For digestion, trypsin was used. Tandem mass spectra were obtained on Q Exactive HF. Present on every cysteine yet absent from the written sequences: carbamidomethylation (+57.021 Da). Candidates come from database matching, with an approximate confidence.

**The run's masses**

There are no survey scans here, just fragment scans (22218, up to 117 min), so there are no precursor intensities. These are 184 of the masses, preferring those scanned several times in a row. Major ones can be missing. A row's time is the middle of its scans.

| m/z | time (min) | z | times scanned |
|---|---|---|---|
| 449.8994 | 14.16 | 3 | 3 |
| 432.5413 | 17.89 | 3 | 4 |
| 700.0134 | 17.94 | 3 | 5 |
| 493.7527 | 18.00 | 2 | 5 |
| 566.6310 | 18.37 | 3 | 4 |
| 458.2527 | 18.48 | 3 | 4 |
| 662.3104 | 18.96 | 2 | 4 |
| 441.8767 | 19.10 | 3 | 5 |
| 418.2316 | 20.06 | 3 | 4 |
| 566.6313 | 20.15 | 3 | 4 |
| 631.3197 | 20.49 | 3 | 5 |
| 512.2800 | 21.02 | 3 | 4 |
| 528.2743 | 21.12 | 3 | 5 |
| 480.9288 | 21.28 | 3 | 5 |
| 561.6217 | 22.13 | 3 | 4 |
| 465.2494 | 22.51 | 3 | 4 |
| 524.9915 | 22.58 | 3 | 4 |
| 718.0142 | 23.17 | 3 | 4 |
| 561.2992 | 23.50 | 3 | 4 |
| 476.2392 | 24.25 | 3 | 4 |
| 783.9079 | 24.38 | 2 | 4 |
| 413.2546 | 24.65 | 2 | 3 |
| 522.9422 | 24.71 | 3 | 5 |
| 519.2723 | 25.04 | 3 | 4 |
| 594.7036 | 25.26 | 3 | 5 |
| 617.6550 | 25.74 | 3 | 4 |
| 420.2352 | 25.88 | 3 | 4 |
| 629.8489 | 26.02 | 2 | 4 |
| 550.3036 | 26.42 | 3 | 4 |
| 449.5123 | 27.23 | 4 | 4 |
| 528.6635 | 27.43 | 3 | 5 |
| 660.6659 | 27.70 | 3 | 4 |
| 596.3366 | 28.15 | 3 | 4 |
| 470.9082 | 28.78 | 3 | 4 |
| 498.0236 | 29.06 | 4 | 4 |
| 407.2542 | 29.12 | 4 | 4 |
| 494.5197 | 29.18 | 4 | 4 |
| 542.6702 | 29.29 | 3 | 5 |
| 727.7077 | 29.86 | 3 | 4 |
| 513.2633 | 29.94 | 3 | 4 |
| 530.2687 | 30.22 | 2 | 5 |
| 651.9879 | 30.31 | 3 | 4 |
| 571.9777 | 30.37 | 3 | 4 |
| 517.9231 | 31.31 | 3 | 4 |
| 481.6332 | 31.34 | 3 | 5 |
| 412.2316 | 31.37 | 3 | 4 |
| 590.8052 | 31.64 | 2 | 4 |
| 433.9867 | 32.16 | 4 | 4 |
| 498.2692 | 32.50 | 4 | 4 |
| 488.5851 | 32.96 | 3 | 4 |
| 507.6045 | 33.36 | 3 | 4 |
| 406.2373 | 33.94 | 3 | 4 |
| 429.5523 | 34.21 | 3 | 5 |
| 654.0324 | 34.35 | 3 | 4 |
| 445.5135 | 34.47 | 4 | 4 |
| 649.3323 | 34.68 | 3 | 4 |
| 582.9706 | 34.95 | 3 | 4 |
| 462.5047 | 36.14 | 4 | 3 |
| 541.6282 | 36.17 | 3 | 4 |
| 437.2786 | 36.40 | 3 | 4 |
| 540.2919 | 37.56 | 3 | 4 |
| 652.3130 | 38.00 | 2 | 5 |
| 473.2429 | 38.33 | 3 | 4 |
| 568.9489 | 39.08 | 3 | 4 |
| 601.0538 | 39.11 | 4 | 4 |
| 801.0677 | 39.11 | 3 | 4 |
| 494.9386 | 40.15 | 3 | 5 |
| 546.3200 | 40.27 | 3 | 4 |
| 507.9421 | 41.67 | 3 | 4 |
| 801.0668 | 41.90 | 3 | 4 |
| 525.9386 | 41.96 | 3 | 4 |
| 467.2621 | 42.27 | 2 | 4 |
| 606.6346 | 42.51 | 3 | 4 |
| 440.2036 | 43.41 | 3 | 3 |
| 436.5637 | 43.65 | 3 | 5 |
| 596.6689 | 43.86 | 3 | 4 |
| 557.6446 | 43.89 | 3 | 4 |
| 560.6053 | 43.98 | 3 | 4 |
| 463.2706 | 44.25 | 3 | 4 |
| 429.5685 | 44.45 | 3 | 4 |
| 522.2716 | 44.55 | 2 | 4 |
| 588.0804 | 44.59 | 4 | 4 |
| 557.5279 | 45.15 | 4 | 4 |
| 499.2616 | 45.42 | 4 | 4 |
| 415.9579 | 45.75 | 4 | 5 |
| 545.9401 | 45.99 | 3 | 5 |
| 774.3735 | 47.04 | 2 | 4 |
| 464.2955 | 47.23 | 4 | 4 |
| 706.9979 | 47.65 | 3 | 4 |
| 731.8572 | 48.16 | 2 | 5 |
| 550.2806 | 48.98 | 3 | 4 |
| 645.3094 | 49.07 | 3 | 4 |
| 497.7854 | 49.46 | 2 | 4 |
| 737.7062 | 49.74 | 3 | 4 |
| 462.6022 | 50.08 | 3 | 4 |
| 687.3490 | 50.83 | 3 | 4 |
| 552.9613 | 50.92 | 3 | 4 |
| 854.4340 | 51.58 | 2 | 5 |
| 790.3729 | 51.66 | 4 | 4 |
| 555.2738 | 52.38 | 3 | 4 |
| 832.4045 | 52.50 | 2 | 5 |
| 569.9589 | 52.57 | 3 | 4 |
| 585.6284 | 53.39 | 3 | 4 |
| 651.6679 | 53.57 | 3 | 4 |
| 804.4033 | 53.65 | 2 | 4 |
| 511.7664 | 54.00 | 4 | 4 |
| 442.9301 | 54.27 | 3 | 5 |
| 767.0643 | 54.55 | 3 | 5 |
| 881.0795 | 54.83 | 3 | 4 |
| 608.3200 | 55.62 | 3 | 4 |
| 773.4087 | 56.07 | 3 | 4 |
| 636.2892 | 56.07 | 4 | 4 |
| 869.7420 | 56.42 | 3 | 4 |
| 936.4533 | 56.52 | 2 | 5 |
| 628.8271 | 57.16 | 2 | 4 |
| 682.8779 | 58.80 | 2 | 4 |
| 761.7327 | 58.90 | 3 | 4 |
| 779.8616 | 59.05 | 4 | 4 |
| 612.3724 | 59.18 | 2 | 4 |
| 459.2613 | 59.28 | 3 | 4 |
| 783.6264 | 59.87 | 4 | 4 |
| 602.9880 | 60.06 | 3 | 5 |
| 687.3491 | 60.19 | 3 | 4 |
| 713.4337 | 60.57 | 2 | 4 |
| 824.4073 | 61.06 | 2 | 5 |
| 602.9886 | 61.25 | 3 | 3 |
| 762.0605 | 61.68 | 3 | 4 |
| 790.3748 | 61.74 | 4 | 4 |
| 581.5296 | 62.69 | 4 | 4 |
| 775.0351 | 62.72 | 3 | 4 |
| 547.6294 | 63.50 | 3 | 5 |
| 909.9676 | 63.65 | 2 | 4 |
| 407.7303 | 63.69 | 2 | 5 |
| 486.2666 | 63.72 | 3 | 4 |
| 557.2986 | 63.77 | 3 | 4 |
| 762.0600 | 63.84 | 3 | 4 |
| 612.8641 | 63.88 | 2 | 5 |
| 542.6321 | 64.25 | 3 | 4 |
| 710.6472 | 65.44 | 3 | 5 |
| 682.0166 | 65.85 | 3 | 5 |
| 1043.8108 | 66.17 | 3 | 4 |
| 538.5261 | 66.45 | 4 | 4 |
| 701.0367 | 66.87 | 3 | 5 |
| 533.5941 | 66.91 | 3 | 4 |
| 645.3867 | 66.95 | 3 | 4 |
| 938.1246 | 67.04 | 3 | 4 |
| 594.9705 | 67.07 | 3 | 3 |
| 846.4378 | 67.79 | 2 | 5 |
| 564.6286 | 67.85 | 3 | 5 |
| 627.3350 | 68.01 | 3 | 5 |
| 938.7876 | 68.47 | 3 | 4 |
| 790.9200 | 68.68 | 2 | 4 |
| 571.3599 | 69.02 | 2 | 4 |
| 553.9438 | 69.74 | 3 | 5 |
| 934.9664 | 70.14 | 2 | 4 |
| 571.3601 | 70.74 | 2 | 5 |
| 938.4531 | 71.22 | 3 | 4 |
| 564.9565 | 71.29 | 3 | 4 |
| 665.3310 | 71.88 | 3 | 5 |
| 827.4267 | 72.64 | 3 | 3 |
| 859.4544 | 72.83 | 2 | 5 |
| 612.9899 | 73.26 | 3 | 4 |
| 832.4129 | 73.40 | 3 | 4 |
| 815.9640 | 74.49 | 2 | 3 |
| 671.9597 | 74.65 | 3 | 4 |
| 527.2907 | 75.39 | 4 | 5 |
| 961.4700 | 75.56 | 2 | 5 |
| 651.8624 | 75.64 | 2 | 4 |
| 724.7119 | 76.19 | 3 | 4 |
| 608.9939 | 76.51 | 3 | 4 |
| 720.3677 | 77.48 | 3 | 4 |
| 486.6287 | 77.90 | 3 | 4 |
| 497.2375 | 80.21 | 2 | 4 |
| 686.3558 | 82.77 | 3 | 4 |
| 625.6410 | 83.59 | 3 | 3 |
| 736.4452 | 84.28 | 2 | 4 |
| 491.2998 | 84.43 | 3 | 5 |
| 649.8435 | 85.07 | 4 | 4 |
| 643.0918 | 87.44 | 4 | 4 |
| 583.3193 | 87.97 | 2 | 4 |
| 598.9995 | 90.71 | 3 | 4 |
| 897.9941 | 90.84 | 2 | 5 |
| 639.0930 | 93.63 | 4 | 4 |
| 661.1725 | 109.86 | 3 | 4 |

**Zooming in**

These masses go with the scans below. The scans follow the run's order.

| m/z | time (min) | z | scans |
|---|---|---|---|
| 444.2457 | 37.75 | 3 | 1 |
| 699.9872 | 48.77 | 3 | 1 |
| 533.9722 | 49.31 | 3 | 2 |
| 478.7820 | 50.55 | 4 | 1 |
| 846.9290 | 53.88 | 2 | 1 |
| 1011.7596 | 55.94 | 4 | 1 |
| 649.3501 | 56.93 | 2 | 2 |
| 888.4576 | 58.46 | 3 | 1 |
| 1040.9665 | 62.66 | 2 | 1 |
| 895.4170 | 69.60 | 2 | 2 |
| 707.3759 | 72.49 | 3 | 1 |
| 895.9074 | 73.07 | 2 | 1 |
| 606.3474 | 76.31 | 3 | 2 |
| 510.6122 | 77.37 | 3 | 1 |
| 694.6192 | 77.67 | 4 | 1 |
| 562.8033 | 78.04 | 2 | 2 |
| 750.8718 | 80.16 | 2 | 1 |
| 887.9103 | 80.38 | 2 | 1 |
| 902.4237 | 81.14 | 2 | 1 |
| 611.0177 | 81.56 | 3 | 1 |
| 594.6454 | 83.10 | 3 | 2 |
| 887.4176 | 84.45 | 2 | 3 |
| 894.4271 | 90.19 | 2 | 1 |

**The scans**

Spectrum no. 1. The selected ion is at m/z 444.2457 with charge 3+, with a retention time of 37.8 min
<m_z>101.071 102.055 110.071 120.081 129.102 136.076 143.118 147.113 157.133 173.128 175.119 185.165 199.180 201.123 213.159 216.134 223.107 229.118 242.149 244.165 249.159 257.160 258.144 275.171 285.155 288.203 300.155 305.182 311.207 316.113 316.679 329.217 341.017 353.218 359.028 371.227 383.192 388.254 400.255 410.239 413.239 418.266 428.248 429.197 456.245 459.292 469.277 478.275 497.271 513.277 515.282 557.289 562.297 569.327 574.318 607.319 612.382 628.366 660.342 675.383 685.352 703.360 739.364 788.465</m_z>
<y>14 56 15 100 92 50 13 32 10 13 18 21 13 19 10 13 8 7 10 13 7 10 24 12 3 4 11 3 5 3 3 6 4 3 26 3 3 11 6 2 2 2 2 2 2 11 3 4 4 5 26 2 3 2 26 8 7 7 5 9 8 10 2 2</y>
Matches: {"SKLADLEDALQK": "99%"}
Identified fragments: [(101.071, "Q immonium"), (102.055, "E immonium"), (129.102, "y1-H2O"), (147.113, "y1"), (216.134, "b2"), (257.160, "y2-H2O"), (258.144, "b5 2+"), (275.171, "y2"), (300.155, "internal LAD"), (311.207, "b3-H2O"), (316.113, "internal EDA"), (329.217, "b3"), (371.227, "y3-NH3"), (388.254, "y3"), (400.255, "b4"), (413.239, "internal LADL"), (428.248, "internal KLAD"), (429.197, "internal ADLE"), (459.292, "y4"), (497.271, "b5-H2O"), (515.282, "b5"), (557.289, "y5-NH3"), (574.318, "y5"), (628.366, "b6"), (685.352, "y6-H2O"), (703.360, "y6")]

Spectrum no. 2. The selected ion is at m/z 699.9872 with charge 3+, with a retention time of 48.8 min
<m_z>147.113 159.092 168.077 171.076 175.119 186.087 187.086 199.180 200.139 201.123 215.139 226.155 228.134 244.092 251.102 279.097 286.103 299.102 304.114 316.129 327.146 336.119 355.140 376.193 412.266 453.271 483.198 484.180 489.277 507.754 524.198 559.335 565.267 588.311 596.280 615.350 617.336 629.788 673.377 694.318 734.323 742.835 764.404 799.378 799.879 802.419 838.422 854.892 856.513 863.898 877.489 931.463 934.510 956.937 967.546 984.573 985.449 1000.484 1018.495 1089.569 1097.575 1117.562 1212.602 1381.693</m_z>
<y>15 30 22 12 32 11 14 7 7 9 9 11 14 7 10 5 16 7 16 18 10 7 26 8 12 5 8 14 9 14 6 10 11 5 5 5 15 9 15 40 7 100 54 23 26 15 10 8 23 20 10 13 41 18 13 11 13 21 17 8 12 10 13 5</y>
Matches: {"QGWEIPEEDRDYYLER": "99%"}
Identified fragments: [(159.092, "W immonium"), (168.077, "b2-H2O"), (175.119, "y1"), (186.087, "b2"), (251.102, "internal DY-CO"), (279.097, "internal DY"), (316.129, "internal WE"), (355.140, "b3-NH3"), (483.198, "b4-H2O"), (484.180, "b4-NH3"), (507.754, "y7 2+"), (565.267, "y8 2+"), (596.280, "b5-H2O"), (629.788, "y9 2+"), (734.323, "y11-NH3 2+"), (742.835, "y11 2+"), (799.378, "y12 2+"), (799.879, "y12 2+ M+1"), (854.892, "y13-H2O 2+"), (863.898, "y13 2+"), (956.937, "y14 2+"), (985.449, "y15 2+")]
Apparently also in the isolation window: STDYGIFQINSR/2 at m/z 700.84, with b3 304.114, y3 376.193, y4 489.277, b5 524.198, y5 617.336, y6 764.404, y7 877.489, y8 934.510, y9 1097.575, y10 1212.602

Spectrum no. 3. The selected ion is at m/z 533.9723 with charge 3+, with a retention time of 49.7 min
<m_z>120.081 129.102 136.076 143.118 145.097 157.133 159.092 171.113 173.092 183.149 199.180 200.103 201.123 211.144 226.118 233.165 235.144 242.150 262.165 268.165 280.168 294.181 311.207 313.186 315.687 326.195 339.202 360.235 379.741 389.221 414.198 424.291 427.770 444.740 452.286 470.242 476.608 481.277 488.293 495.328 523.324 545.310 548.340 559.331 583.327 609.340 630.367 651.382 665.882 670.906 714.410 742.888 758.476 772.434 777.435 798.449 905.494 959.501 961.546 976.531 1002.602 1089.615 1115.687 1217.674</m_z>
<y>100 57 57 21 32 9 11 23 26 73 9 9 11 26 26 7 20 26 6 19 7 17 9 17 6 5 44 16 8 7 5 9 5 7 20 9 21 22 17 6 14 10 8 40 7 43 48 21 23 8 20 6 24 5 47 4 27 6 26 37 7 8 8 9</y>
Matches: {"ATPLGAIAQFAAQGKR": "99%"}
Identified fragments: [(120.081, "F immonium"), (143.118, "internal LG-CO"), (145.097, "a2"), (171.113, "internal LG"), (173.092, "b2"), (183.149, "internal PL-CO"), (200.103, "internal AQ"), (211.144, "internal PL"), (242.150, "a3"), (268.165, "internal PLG"), (280.168, "y5 2+"), (313.186, "internal IAQ"), (315.687, "y6 2+"), (339.202, "internal PLGA"), (360.235, "y3"), (389.221, "y7 2+"), (444.740, "y8-NH3 2+"), (452.286, "internal PLGAI"), (476.608, "y14 3+"), (488.293, "y4"), (523.324, "internal PLGAIA"), (545.310, "y10 2+"), (559.331, "y5"), (609.340, "y12 2+"), (630.367, "y6"), (665.882, "y13 2+"), (714.410, "y14 2+"), (777.435, "y7"), (905.494, "y8"), (959.501, "y9-NH3"), (976.531, "y9"), (1089.615, "y10"), (1217.674, "y12")]

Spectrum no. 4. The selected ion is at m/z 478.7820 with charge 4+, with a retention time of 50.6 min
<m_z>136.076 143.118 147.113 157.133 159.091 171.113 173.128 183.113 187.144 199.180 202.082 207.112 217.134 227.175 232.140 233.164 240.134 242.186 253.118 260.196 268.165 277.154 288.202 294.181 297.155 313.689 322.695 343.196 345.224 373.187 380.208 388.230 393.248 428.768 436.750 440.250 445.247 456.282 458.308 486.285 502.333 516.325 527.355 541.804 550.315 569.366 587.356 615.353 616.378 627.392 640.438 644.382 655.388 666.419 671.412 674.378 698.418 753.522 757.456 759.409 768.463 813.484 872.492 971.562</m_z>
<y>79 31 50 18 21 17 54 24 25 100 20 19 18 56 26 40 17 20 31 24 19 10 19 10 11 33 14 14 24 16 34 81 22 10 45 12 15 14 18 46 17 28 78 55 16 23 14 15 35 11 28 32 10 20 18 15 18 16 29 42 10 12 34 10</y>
Matches: {"ILKVDPFQVLDQKGVGR": "99%"}
Identified fragments: [(199.180, "a2"), (227.175, "b2"), (232.140, "y2"), (322.695, "y6 2+"), (343.196, "internal KVD"), (373.187, "internal PFQ"), (380.208, "y7 2+"), (388.230, "y4"), (436.750, "y8 2+"), (440.250, "internal KVDP"), (456.282, "internal LKVD"), (486.285, "y9 2+"), (516.325, "y5"), (541.804, "y10-NH3 2+"), (550.315, "y10 2+"), (569.366, "b5"), (644.382, "y6"), (666.419, "b6"), (759.409, "y7"), (813.484, "b7"), (872.492, "y8"), (971.562, "y9")]

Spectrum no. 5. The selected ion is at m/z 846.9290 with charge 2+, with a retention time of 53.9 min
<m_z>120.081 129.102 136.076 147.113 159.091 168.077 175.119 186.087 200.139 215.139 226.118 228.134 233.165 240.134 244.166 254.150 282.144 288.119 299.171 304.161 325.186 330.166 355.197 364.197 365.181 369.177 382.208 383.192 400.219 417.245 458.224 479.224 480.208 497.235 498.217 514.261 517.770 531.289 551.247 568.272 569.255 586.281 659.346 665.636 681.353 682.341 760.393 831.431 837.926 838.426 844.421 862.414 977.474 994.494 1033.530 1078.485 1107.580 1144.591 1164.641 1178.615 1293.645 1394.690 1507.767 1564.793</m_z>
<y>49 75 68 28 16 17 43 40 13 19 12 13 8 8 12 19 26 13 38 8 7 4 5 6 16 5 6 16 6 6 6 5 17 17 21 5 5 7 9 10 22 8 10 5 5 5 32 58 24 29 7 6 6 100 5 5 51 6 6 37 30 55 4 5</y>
Matches: {"QGITDALYATQNLER": "99%"}
Identified fragments: [(136.076, "Y immonium"), (168.077, "b2-H2O"), (175.119, "y1"), (186.087, "b2"), (200.139, "internal NL-CO"), (215.139, "internal IT"), (228.134, "internal NL"), (282.144, "b3-NH3"), (288.119, "internal TDA"), (299.171, "b3"), (304.161, "y2"), (330.166, "internal ITD"), (382.208, "b4-H2O"), (383.192, "b4-NH3"), (400.219, "b4"), (417.245, "y3"), (497.235, "b5-H2O"), (498.217, "b5-NH3"), (514.261, "y4-NH3"), (531.289, "y4"), (568.272, "b6-H2O"), (569.255, "b6-NH3"), (586.281, "b6"), (659.346, "y5"), (681.353, "b7-H2O"), (682.341, "b7-NH3"), (760.393, "y6"), (831.431, "y7"), (837.926, "precursor-H2O 2+"), (838.426, "precursor-H2O 2+ M+1"), (844.421, "b8-H2O"), (977.474, "y8-NH3"), (994.494, "y8"), (1107.580, "y9"), (1178.615, "y10"), (1293.645, "y11"), (1394.690, "y12"), (1507.767, "y13"), (1564.793, "y14")]

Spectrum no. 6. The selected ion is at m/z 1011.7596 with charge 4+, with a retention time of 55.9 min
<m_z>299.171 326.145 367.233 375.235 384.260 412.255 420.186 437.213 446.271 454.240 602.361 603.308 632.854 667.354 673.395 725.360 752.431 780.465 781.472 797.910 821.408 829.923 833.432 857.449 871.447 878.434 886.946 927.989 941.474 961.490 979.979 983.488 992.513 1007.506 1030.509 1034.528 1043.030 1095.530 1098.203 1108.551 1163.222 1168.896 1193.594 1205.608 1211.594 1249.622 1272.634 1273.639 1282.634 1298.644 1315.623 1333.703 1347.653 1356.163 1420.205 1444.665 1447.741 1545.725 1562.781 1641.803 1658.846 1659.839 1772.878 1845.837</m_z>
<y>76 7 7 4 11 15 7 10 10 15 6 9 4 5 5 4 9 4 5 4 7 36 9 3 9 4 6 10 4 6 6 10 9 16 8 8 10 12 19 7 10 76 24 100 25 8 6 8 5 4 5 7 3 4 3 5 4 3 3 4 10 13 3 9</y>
Matches: {"LNALKPDNRIESEGGFIETWNPNNKPFQCAGVALSR at M+1": "70%", "LNALKPDNRIESEGGFIETWN[Deamidated]PNNKPFQCAGVALSR": "10%"}
The extra dalton could be deamidation or an isotope peak.
Identified fragments under the best match: [(299.171, "b3"), (326.145, "internal NPN"), (375.235, "y3"), (384.260, "a4"), (412.255, "b4"), (446.271, "y4"), (454.240, "internal PNNK"), (602.361, "y6"), (603.308, "y11 2+"), (632.854, "b11 2+"), (667.354, "y12 2+"), (673.395, "y7"), (725.360, "internal PDNRIE"), (752.431, "b7"), (797.910, "b15 2+"), (821.408, "y15-NH3 2+"), (829.923, "y15 2+"), (833.432, "y8"), (871.447, "b16 2+"), (878.434, "y16-NH3 2+"), (886.946, "y16 2+"), (927.989, "b17 2+"), (961.490, "y9"), (979.979, "y17 2+"), (992.513, "b18 2+"), (1030.509, "y18 2+"), (1034.528, "b19-NH3 2+"), (1043.030, "b19 2+"), (1108.551, "y10"), (1205.608, "y11"), (1272.634, "y34 3+"), (1298.644, "b23 2+"), (1333.703, "y12"), (1447.741, "y13"), (1641.803, "y15-NH3"), (1658.846, "y15"), (1659.839, "y15 M+1"), (1772.878, "y16")]

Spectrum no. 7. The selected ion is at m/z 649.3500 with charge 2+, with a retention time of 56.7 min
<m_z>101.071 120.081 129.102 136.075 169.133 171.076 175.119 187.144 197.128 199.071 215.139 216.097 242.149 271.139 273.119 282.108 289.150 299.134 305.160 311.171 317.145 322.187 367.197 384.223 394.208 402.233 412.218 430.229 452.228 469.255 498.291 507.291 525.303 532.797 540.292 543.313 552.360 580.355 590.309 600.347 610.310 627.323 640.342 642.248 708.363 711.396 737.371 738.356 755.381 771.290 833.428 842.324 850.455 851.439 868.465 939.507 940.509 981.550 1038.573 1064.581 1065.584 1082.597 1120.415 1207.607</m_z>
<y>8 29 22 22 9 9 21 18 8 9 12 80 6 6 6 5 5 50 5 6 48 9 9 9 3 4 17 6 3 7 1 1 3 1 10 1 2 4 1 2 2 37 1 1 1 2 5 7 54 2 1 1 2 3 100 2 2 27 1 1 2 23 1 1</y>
Matches: {"TNTILQSAFFR": "99%"}
Identified fragments: [(101.071, "Q immonium"), (120.081, "F immonium"), (175.119, "y1"), (187.144, "internal TI-CO"), (197.128, "internal TI-H2O"), (199.071, "b2-NH3"), (215.139, "internal TI"), (216.097, "b2"), (242.149, "internal LQ"), (289.150, "a3"), (299.134, "b3-H2O"), (305.160, "y2-NH3"), (317.145, "b3"), (322.187, "y2"), (402.233, "a4"), (412.218, "b4-H2O"), (430.229, "b4"), (452.228, "y3-NH3"), (469.255, "y3"), (525.303, "b5-H2O"), (532.797, "y9-H2O 2+"), (540.292, "y4"), (543.313, "b5"), (590.309, "y10-NH3 2+"), (627.323, "y5"), (640.342, "precursor-H2O 2+"), (737.371, "y6-H2O"), (738.356, "y6-NH3"), (755.381, "y6"), (850.455, "y7-H2O"), (851.439, "y7-NH3"), (868.465, "y7"), (981.550, "y8"), (1064.581, "y9-H2O"), (1065.584, "y9-H2O M+1"), (1082.597, "y9")]

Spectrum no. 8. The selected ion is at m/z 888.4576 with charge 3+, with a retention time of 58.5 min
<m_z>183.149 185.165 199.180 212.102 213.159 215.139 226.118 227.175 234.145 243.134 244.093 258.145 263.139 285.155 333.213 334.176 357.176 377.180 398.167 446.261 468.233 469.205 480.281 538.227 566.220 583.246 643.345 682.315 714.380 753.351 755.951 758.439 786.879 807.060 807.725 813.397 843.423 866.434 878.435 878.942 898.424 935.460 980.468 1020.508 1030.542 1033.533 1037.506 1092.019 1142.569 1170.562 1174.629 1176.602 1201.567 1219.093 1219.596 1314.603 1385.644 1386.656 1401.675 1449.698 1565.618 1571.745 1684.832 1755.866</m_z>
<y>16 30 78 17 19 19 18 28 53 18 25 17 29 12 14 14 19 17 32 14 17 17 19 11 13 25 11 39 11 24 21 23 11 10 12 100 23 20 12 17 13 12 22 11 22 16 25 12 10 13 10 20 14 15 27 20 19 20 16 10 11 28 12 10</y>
Matches: {"IIPGGGEANVAISVANYGHEAYFVSK": "99%"}
Identified fragments: [(199.180, "a2"), (212.102, "internal PGG"), (227.175, "b2"), (234.145, "y2"), (244.093, "internal GGE"), (258.145, "internal SVA"), (285.155, "internal ANV"), (333.213, "y3"), (334.176, "internal FVS"), (398.167, "internal PGGGE"), (469.205, "internal PGGGEA"), (480.281, "y4"), (643.345, "y5"), (714.380, "y6"), (843.423, "y7"), (878.435, "y16 2+"), (878.942, "y16 2+ M+1"), (1020.508, "y19 2+"), (1037.506, "y9"), (1170.562, "y23 2+"), (1219.093, "y24 2+"), (1219.596, "y24 2+ M+1"), (1314.603, "y11"), (1385.644, "y12"), (1386.656, "y12 M+1"), (1571.745, "y14"), (1684.832, "y15"), (1755.866, "y16")]

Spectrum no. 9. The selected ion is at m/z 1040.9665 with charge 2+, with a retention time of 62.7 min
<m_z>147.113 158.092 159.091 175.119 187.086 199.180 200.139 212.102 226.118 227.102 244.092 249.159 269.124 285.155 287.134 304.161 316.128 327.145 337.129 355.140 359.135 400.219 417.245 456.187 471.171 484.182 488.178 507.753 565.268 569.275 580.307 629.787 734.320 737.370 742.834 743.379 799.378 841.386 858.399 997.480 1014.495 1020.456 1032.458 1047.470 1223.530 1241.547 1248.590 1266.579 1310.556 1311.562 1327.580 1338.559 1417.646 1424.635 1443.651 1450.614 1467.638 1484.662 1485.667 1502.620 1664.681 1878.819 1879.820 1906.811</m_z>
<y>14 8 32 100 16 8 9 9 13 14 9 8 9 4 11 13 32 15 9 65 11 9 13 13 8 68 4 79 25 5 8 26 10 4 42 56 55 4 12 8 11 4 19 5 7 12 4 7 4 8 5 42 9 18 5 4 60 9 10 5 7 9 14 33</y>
Relative to scan 2, this peptide measures about 17.02 Da lighter. The peaks in common include scan 2's y1, y8 2+, y9 2+, y11 2+ and y12 2+.
Matches: {"[Gln->pyro-Glu]-QGWEIPEEDRDYYLER": "99%"}
Identified fragments: [(158.092, "y1-NH3"), (159.091, "W immonium"), (175.119, "y1"), (227.102, "internal PE"), (287.134, "y2-NH3"), (304.161, "y2"), (316.128, "internal WE"), (327.145, "a3"), (337.129, "b3-H2O"), (355.140, "b3"), (400.219, "y3-NH3"), (417.245, "y3"), (456.187, "a4"), (471.171, "internal PEED"), (484.182, "b4"), (565.268, "y8 2+"), (580.307, "y4"), (629.787, "y9 2+"), (734.320, "y11-NH3 2+"), (742.834, "y11 2+"), (799.378, "y12 2+"), (858.399, "y6"), (997.480, "y7-NH3"), (1014.495, "y7"), (1032.458, "precursor-NH3 2+"), (1223.530, "b10"), (1241.547, "y9-NH3"), (1310.556, "a11"), (1338.559, "b11"), (1467.638, "y11-NH3"), (1484.662, "y11"), (1485.667, "y11 M+1"), (1664.681, "b13"), (1878.819, "a15"), (1879.820, "a15 M+1"), (1906.811, "b15")]

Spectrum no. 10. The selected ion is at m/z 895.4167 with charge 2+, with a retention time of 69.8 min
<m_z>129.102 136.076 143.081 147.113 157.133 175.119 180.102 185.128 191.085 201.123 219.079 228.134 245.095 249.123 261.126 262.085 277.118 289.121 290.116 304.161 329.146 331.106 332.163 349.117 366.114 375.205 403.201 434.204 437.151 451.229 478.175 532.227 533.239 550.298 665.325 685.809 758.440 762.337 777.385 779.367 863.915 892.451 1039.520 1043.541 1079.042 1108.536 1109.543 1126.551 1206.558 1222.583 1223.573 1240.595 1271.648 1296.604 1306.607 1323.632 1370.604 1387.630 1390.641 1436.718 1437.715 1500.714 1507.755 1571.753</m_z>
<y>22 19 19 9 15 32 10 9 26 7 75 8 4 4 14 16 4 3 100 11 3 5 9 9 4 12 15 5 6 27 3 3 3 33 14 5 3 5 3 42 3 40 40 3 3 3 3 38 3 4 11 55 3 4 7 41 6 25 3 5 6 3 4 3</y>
Matches: {"AMSIM[Oxidation]NSFVNDLFER": "99%"}
Identified fragments: [(175.119, "y1"), (191.085, "internal MS-CO"), (201.123, "internal SI"), (219.079, "internal MS"), (249.123, "internal FE-CO"), (261.126, "internal IM[Oxidation]"), (262.085, "internal M[Oxidation]N"), (277.118, "internal FE"), (290.116, "b3"), (304.161, "y2"), (329.146, "internal VND"), (331.106, "internal M[Oxidation]NS-H2O"), (332.163, "internal MSI"), (349.117, "internal M[Oxidation]NS"), (375.205, "a4"), (403.201, "b4"), (434.204, "y3-NH3"), (451.229, "y3"), (532.227, "b5-H2O"), (685.809, "y11-NH3 2+"), (892.451, "y7"), (1039.520, "y8"), (1108.536, "y9-H2O"), (1109.543, "y9-H2O M+1"), (1126.551, "y9"), (1222.583, "y10-H2O"), (1223.573, "y10-NH3"), (1240.595, "y10"), (1323.632, "y11-CH4SO"), (1370.604, "y11-NH3"), (1387.630, "y11"), (1436.718, "y12-CH4SO"), (1437.715, "y12-CH4SO M+1"), (1500.714, "y12")]

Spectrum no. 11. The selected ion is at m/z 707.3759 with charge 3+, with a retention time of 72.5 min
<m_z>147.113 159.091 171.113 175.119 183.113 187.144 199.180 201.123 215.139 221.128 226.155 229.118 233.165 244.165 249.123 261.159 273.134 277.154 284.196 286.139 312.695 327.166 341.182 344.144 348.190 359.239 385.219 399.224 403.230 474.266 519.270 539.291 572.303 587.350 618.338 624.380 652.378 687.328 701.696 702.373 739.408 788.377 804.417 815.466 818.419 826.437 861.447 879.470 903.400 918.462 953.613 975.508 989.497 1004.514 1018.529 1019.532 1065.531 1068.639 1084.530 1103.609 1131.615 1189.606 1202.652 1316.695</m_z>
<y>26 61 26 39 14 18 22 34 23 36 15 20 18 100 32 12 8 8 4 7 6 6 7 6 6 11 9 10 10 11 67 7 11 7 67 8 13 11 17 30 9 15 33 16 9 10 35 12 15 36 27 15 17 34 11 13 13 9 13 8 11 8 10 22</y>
Matches: {"LGLDGYRGVSLANWVCLAR": "99%"}
Identified fragments: [(159.091, "W immonium"), (171.113, "b2"), (175.119, "y1"), (183.113, "internal SL-H2O"), (201.123, "internal SL"), (229.118, "internal LD"), (284.196, "b3"), (286.139, "internal GLD"), (359.239, "y3"), (399.224, "b4"), (519.270, "y4"), (618.338, "y5"), (701.696, "precursor-NH3 3+"), (804.417, "y6"), (861.447, "y15 2+"), (918.462, "y7"), (975.508, "y17 2+"), (989.497, "y8"), (1018.529, "b10"), (1019.532, "b10 M+1"), (1131.615, "b11"), (1189.606, "y10"), (1202.652, "b12"), (1316.695, "b13")]

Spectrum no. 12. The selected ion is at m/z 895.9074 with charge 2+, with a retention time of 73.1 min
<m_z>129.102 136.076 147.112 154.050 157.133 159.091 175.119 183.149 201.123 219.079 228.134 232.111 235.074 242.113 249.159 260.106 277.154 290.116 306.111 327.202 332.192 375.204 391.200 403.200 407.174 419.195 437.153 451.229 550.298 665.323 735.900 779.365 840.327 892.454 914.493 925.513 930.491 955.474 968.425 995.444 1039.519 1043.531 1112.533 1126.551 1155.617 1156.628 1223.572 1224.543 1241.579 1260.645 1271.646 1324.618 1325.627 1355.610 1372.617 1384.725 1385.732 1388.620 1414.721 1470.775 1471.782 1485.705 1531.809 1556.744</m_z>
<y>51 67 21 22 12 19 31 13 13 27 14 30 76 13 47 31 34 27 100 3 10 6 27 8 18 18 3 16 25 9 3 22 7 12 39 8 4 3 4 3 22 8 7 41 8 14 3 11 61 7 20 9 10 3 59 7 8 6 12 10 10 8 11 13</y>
Compared with scan 10, this peptide measures about 0.98 Da heavier. Recurring here: that scan's y1, y3, y7, y8 and y9. Shifted by that mass: that scan's y10 to 1241.579.
Matches: {"AM[Oxidation]SIMN[Deamidated]SFVNDLFER": "99%"}
Identified fragments: [(175.119, "y1"), (219.079, "b2"), (242.113, "b3-CH4SO"), (306.111, "b3"), (391.200, "a4"), (419.195, "b4"), (451.229, "y3"), (892.454, "y7"), (1039.519, "y8"), (1126.551, "y9"), (1223.572, "y10-H2O"), (1224.543, "y10-NH3"), (1241.579, "y10"), (1372.617, "y11"), (1485.705, "y12")]

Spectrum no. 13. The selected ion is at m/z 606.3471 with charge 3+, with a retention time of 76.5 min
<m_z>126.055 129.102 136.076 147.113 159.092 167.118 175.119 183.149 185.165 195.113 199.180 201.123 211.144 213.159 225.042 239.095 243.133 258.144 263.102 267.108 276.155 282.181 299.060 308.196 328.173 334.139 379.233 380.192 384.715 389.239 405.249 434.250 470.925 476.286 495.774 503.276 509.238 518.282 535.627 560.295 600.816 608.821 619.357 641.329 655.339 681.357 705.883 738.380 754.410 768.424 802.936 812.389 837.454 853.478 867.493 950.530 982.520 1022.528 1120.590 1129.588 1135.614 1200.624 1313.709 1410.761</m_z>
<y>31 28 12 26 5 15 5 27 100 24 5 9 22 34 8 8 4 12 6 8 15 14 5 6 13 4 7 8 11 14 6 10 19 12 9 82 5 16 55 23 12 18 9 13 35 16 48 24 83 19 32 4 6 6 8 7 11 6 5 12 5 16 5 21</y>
Matches: {"LVPPPLAFDVLHEIEK": "99%"}
Identified fragments: [(129.102, "y1-H2O"), (147.113, "y1"), (167.118, "internal PP-CO"), (183.149, "internal PL-CO"), (185.165, "a2"), (195.113, "internal PP"), (211.144, "internal PL"), (213.159, "b2"), (243.133, "internal EI"), (258.144, "y2-H2O"), (263.102, "internal FD"), (267.108, "internal HE"), (276.155, "y2"), (282.181, "internal PLA"), (308.196, "internal PPL"), (328.173, "y5 2+"), (334.139, "internal AFD"), (379.233, "internal PPLA"), (380.192, "internal LHE"), (384.715, "y6 2+"), (389.239, "y3"), (405.249, "internal PPPL"), (434.250, "y7 2+"), (476.286, "internal PPPLA"), (503.276, "y13 3+"), (509.238, "internal HEIE"), (518.282, "y4"), (535.627, "y14 3+"), (600.816, "y10 2+"), (641.329, "internal PPLAFD"), (655.339, "y5"), (705.883, "y12 2+"), (754.410, "y13 2+"), (768.424, "y6"), (802.936, "y14 2+"), (867.493, "y7"), (950.530, "b9"), (982.520, "y8"), (1129.588, "y9"), (1200.624, "y10"), (1313.709, "y11"), (1410.761, "y12")]

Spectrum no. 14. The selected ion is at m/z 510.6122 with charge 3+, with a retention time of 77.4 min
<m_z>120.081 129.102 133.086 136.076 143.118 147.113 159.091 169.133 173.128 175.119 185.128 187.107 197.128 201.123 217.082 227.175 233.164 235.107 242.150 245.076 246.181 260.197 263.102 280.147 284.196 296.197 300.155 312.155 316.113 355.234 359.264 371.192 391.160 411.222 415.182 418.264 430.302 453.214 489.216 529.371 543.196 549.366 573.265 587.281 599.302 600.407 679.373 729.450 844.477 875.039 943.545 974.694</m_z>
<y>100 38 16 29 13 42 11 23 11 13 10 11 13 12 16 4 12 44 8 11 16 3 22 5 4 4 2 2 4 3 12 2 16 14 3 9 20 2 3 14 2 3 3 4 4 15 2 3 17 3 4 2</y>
Matches: {"DFQPVVDEAVALVK": "99%"}
Identified fragments: [(120.081, "F immonium"), (129.102, "y1-H2O"), (147.113, "y1"), (169.133, "internal PV-CO"), (185.128, "internal AL"), (197.128, "internal PV"), (217.082, "internal DE-CO"), (235.107, "a2"), (242.150, "internal AVA"), (245.076, "internal DE"), (246.181, "y2"), (263.102, "b2"), (284.196, "internal VAL"), (296.197, "internal PVV"), (300.155, "internal EAV"), (316.113, "internal DEA"), (355.234, "internal AVAL"), (359.264, "y3"), (371.192, "internal EAVA"), (391.160, "b3"), (411.222, "internal PVVD"), (415.182, "internal VDEA"), (430.302, "y4"), (529.371, "y5"), (587.281, "b5"), (600.407, "y6"), (729.450, "y7"), (844.477, "y8"), (943.545, "y9")]

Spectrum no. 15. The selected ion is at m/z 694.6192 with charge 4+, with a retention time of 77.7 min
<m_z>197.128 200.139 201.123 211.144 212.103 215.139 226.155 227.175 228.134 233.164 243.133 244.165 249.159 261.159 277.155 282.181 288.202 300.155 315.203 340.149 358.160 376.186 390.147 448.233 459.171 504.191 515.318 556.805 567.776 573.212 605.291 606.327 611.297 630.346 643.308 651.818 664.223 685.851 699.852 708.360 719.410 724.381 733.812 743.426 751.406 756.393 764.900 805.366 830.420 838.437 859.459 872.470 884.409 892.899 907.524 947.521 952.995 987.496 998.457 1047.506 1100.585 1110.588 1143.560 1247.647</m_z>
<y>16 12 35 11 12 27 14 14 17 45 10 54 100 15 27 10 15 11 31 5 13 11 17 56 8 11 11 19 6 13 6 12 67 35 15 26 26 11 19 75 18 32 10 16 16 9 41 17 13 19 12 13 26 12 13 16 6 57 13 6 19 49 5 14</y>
Matches: {"KAFEEAEKNAPSIIFIDEIDSIAPK": "99%"}
Identified fragments: [(200.139, "b2"), (201.123, "internal SI"), (215.139, "internal EI-CO"), (226.155, "y2-H2O"), (227.175, "internal II"), (233.164, "internal IF-CO"), (243.133, "internal EI"), (244.165, "y2"), (249.159, "y5-H2O 2+"), (261.159, "internal IF"), (282.181, "internal IAP"), (315.203, "y3"), (340.149, "internal IDE-H2O"), (358.160, "internal IDE"), (376.186, "internal FID"), (459.171, "internal EEAE"), (515.318, "y5"), (605.291, "b5"), (630.346, "y6"), (643.308, "b12-NH3 2+"), (651.818, "b12 2+"), (699.852, "b13-NH3 2+"), (708.360, "b13 2+"), (743.426, "y7"), (756.393, "b14-NH3 2+"), (764.900, "b14 2+"), (805.366, "b7"), (838.437, "b15 2+"), (872.470, "y8"), (987.496, "y9"), (1047.506, "b9"), (1100.585, "y10"), (1247.647, "y11")]

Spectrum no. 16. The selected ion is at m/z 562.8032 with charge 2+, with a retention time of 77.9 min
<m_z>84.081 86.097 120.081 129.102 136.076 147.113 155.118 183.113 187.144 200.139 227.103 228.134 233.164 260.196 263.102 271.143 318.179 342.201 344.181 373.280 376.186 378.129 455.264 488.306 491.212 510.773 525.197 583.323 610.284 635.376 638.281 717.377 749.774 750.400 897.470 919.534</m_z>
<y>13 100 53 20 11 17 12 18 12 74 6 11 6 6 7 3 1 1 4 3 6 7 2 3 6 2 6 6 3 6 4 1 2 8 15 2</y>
Matches: unassigned

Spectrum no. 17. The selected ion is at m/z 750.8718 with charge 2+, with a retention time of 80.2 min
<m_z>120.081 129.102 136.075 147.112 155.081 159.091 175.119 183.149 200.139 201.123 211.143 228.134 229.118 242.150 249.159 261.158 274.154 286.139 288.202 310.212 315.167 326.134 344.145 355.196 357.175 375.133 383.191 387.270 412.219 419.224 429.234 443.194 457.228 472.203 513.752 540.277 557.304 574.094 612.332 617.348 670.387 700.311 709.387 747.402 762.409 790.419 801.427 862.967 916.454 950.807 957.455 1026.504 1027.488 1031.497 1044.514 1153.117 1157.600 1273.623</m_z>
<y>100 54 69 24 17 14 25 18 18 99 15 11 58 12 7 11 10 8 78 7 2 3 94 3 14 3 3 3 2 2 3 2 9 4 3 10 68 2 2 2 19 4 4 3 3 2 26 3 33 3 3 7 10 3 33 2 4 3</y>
Matches: {"DLDIQDMLPGDLR": "99%"}
Identified fragments: [(155.081, "internal PG"), (175.119, "y1"), (183.149, "internal LP-CO"), (201.123, "a2"), (211.143, "internal LP"), (229.118, "b2"), (242.150, "internal IQ"), (286.139, "internal GDL"), (288.202, "y2"), (326.134, "b3-H2O"), (344.145, "b3"), (357.175, "internal DIQ"), (375.133, "internal QDM"), (383.191, "internal LPGD"), (429.234, "a4"), (457.228, "b4"), (472.203, "internal DIQD"), (513.752, "y9-H2O 2+"), (540.277, "y5-NH3"), (557.304, "y5"), (670.387, "y6"), (700.311, "b6"), (801.427, "y7"), (916.454, "y8"), (1026.504, "y9-H2O"), (1027.488, "y9-NH3"), (1044.514, "y9"), (1157.600, "y10")]

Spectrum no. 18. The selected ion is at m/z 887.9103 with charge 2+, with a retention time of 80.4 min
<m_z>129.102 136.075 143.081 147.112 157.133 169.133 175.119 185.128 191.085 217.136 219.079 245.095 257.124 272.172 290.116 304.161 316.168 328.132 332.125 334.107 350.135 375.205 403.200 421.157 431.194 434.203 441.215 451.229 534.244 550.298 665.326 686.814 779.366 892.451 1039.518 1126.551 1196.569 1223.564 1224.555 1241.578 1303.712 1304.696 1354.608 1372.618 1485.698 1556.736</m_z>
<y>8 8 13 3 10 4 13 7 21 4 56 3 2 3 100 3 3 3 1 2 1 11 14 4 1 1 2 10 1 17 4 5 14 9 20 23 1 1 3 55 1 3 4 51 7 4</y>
Against scan 12, the neutral mass is about 15.99 Da lighter. Recurring here: scan 12's y1, y3, y7, y8, y9, y10, y11 and y12. Shifted by that mass: that scan's b3 to 290.116, b4 to 403.200.
Matches: {"AMSIMN[Deamidated]SFVNDLFER": "99%"}
Identified fragments: [(175.119, "y1"), (191.085, "internal MS-CO"), (219.079, "internal MS"), (290.116, "b3"), (304.161, "y2"), (332.125, "internal N[Deamidated]SF-H2O"), (334.107, "internal MN[Deamidated]S"), (350.135, "internal N[Deamidated]SF"), (375.205, "a4"), (403.200, "b4"), (434.203, "y3-NH3"), (451.229, "y3"), (534.244, "b5"), (686.814, "y11 2+"), (892.451, "y7"), (1039.518, "y8"), (1126.551, "y9"), (1223.564, "y10-H2O"), (1224.555, "y10-NH3"), (1241.578, "y10"), (1354.608, "y11-H2O"), (1372.618, "y11"), (1485.698, "y12")]

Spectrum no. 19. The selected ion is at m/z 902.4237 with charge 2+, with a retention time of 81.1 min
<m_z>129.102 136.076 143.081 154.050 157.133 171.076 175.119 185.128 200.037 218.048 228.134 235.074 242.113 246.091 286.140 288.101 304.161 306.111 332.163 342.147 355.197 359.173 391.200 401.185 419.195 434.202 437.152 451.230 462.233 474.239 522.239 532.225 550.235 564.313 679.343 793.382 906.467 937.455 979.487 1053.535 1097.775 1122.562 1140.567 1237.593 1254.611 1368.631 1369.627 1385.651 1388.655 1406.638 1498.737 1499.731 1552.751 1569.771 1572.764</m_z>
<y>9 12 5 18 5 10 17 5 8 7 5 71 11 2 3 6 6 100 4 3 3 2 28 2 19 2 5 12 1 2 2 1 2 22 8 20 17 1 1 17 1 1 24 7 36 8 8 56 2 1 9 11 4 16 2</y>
Matches: no peptide assigned

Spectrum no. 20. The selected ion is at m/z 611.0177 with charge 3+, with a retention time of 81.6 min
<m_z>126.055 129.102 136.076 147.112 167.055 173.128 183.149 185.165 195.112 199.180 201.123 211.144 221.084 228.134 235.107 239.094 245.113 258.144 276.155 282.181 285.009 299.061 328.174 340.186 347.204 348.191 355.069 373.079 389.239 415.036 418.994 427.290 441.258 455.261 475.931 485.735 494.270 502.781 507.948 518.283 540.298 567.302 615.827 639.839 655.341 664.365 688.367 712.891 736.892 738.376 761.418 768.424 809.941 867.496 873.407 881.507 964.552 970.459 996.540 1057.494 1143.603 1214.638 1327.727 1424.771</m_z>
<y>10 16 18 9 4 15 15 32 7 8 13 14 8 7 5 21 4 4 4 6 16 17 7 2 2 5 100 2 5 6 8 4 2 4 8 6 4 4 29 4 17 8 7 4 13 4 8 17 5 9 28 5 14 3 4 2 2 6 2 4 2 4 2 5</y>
Matches: not identified

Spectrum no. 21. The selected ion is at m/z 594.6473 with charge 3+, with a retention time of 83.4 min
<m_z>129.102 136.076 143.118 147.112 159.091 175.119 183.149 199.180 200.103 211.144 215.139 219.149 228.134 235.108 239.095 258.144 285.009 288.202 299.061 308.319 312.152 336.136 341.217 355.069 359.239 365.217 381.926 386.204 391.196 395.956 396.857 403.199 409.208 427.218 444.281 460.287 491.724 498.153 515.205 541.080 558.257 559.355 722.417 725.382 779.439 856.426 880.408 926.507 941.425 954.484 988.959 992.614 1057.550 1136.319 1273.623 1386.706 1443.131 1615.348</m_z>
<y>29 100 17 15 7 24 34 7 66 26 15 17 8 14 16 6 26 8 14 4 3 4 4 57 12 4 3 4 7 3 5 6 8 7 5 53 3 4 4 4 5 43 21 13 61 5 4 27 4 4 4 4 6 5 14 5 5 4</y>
Matches: {"AQVPLSEMFGYVTALR": "99%"}
Identified fragments: [(136.076, "Y immonium"), (175.119, "y1"), (183.149, "internal PL-CO"), (200.103, "b2"), (211.144, "internal PL"), (228.134, "internal QV"), (288.202, "y2"), (336.136, "internal MFG"), (359.239, "y3"), (427.218, "internal PLSE"), (460.287, "y4"), (558.257, "internal PLSEM"), (559.355, "y5"), (722.417, "y6"), (725.382, "b7"), (779.439, "y7"), (856.426, "b8"), (926.507, "y8"), (1057.550, "y9"), (1273.623, "y11"), (1386.706, "y12")]

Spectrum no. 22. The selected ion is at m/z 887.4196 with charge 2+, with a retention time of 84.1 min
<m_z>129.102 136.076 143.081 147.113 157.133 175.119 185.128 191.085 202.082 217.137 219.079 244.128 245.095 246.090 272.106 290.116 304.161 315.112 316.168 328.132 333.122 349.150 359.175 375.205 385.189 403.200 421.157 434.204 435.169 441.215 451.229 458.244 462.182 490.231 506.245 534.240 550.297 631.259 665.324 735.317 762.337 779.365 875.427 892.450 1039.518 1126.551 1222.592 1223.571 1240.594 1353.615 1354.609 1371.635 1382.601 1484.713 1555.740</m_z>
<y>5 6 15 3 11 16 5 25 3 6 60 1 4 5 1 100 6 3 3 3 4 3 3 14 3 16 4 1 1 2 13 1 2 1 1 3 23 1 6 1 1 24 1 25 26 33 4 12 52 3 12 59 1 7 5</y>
Against scan 18, this peptide measures about 0.98 Da lighter. The peaks in common include that scan's b4, b5, y1, y2, y3, y7, y8 and y9. Moved by the same mass: scan 18's y10 to 1240.594, y11 to 1371.635, y12 to 1484.713.
Matches: {"AMSIMNSFVNDLFER": "99%"}
Identified fragments: [(175.119, "y1"), (191.085, "internal MS-CO"), (202.082, "internal NS"), (219.079, "internal MS"), (246.090, "internal MN"), (272.106, "b3-H2O"), (290.116, "b3"), (304.161, "y2"), (315.112, "internal MNS-H2O"), (333.122, "internal MNS"), (349.150, "internal NSF"), (359.175, "internal IMN"), (375.205, "a4"), (385.189, "b4-H2O"), (403.200, "b4"), (434.204, "y3-NH3"), (451.229, "y3"), (490.231, "internal NDLF"), (506.245, "a5"), (534.240, "b5"), (631.259, "b6-NH3"), (735.317, "b7"), (875.427, "y7-NH3"), (892.450, "y7"), (1039.518, "y8"), (1126.551, "y9"), (1222.592, "y10-H2O"), (1223.571, "y10-NH3"), (1240.594, "y10"), (1353.615, "y11-H2O"), (1354.609, "y11-NH3"), (1371.635, "y11"), (1484.713, "y12")]

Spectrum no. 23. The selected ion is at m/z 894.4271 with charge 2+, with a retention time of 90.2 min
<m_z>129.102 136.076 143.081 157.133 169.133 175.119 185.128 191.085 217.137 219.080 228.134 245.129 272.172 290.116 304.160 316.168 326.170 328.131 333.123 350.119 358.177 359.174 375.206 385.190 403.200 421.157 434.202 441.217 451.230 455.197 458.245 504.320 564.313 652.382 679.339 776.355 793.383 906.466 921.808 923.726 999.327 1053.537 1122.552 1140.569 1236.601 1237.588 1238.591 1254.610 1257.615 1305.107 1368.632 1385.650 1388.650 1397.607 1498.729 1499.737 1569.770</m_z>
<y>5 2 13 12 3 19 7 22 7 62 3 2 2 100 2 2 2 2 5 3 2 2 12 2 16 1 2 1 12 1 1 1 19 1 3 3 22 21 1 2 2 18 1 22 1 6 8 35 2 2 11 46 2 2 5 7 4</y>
Matches: unknown

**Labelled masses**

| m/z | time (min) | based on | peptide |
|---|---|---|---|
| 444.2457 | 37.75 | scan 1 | SKLADLEDALQK |
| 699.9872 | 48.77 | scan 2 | QGWEIPEEDRDYYLER |
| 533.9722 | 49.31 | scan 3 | ATPLGAIAQFAAQGKR |
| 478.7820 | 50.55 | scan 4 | ILKVDPFQVLDQKGVGR |
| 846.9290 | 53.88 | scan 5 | QGITDALYATQNLER |
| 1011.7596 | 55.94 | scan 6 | LNALKPDNRIESEGGFIETWNPNNKPFQCAGVALSR at M+1 (uncertain) |
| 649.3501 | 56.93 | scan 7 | TNTILQSAFFR |
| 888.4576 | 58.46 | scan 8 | IIPGGGEANVAISVANYGHEAYFVSK |
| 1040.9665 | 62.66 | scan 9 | [Gln->pyro-Glu]-QGWEIPEEDRDYYLER |
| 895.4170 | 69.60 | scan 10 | AMSIM[Oxidation]NSFVNDLFER |
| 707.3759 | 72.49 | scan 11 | LGLDGYRGVSLANWVCLAR |
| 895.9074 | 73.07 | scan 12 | AM[Oxidation]SIMN[Deamidated]SFVNDLFER |
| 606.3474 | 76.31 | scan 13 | LVPPPLAFDVLHEIEK |
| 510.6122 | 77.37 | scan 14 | DFQPVVDEAVALVK |
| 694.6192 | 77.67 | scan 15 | KAFEEAEKNAPSIIFIDEIDSIAPK |
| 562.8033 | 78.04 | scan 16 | not assigned |
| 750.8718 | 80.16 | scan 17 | DLDIQDMLPGDLR |
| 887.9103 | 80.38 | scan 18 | AMSIMN[Deamidated]SFVNDLFER |
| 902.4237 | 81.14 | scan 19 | not assigned |
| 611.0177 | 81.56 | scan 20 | not assigned |
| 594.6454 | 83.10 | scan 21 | AQVPLSEMFGYVTALR |
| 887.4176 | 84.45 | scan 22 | AMSIMNSFVNDLFER |
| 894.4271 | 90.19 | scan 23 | not assigned |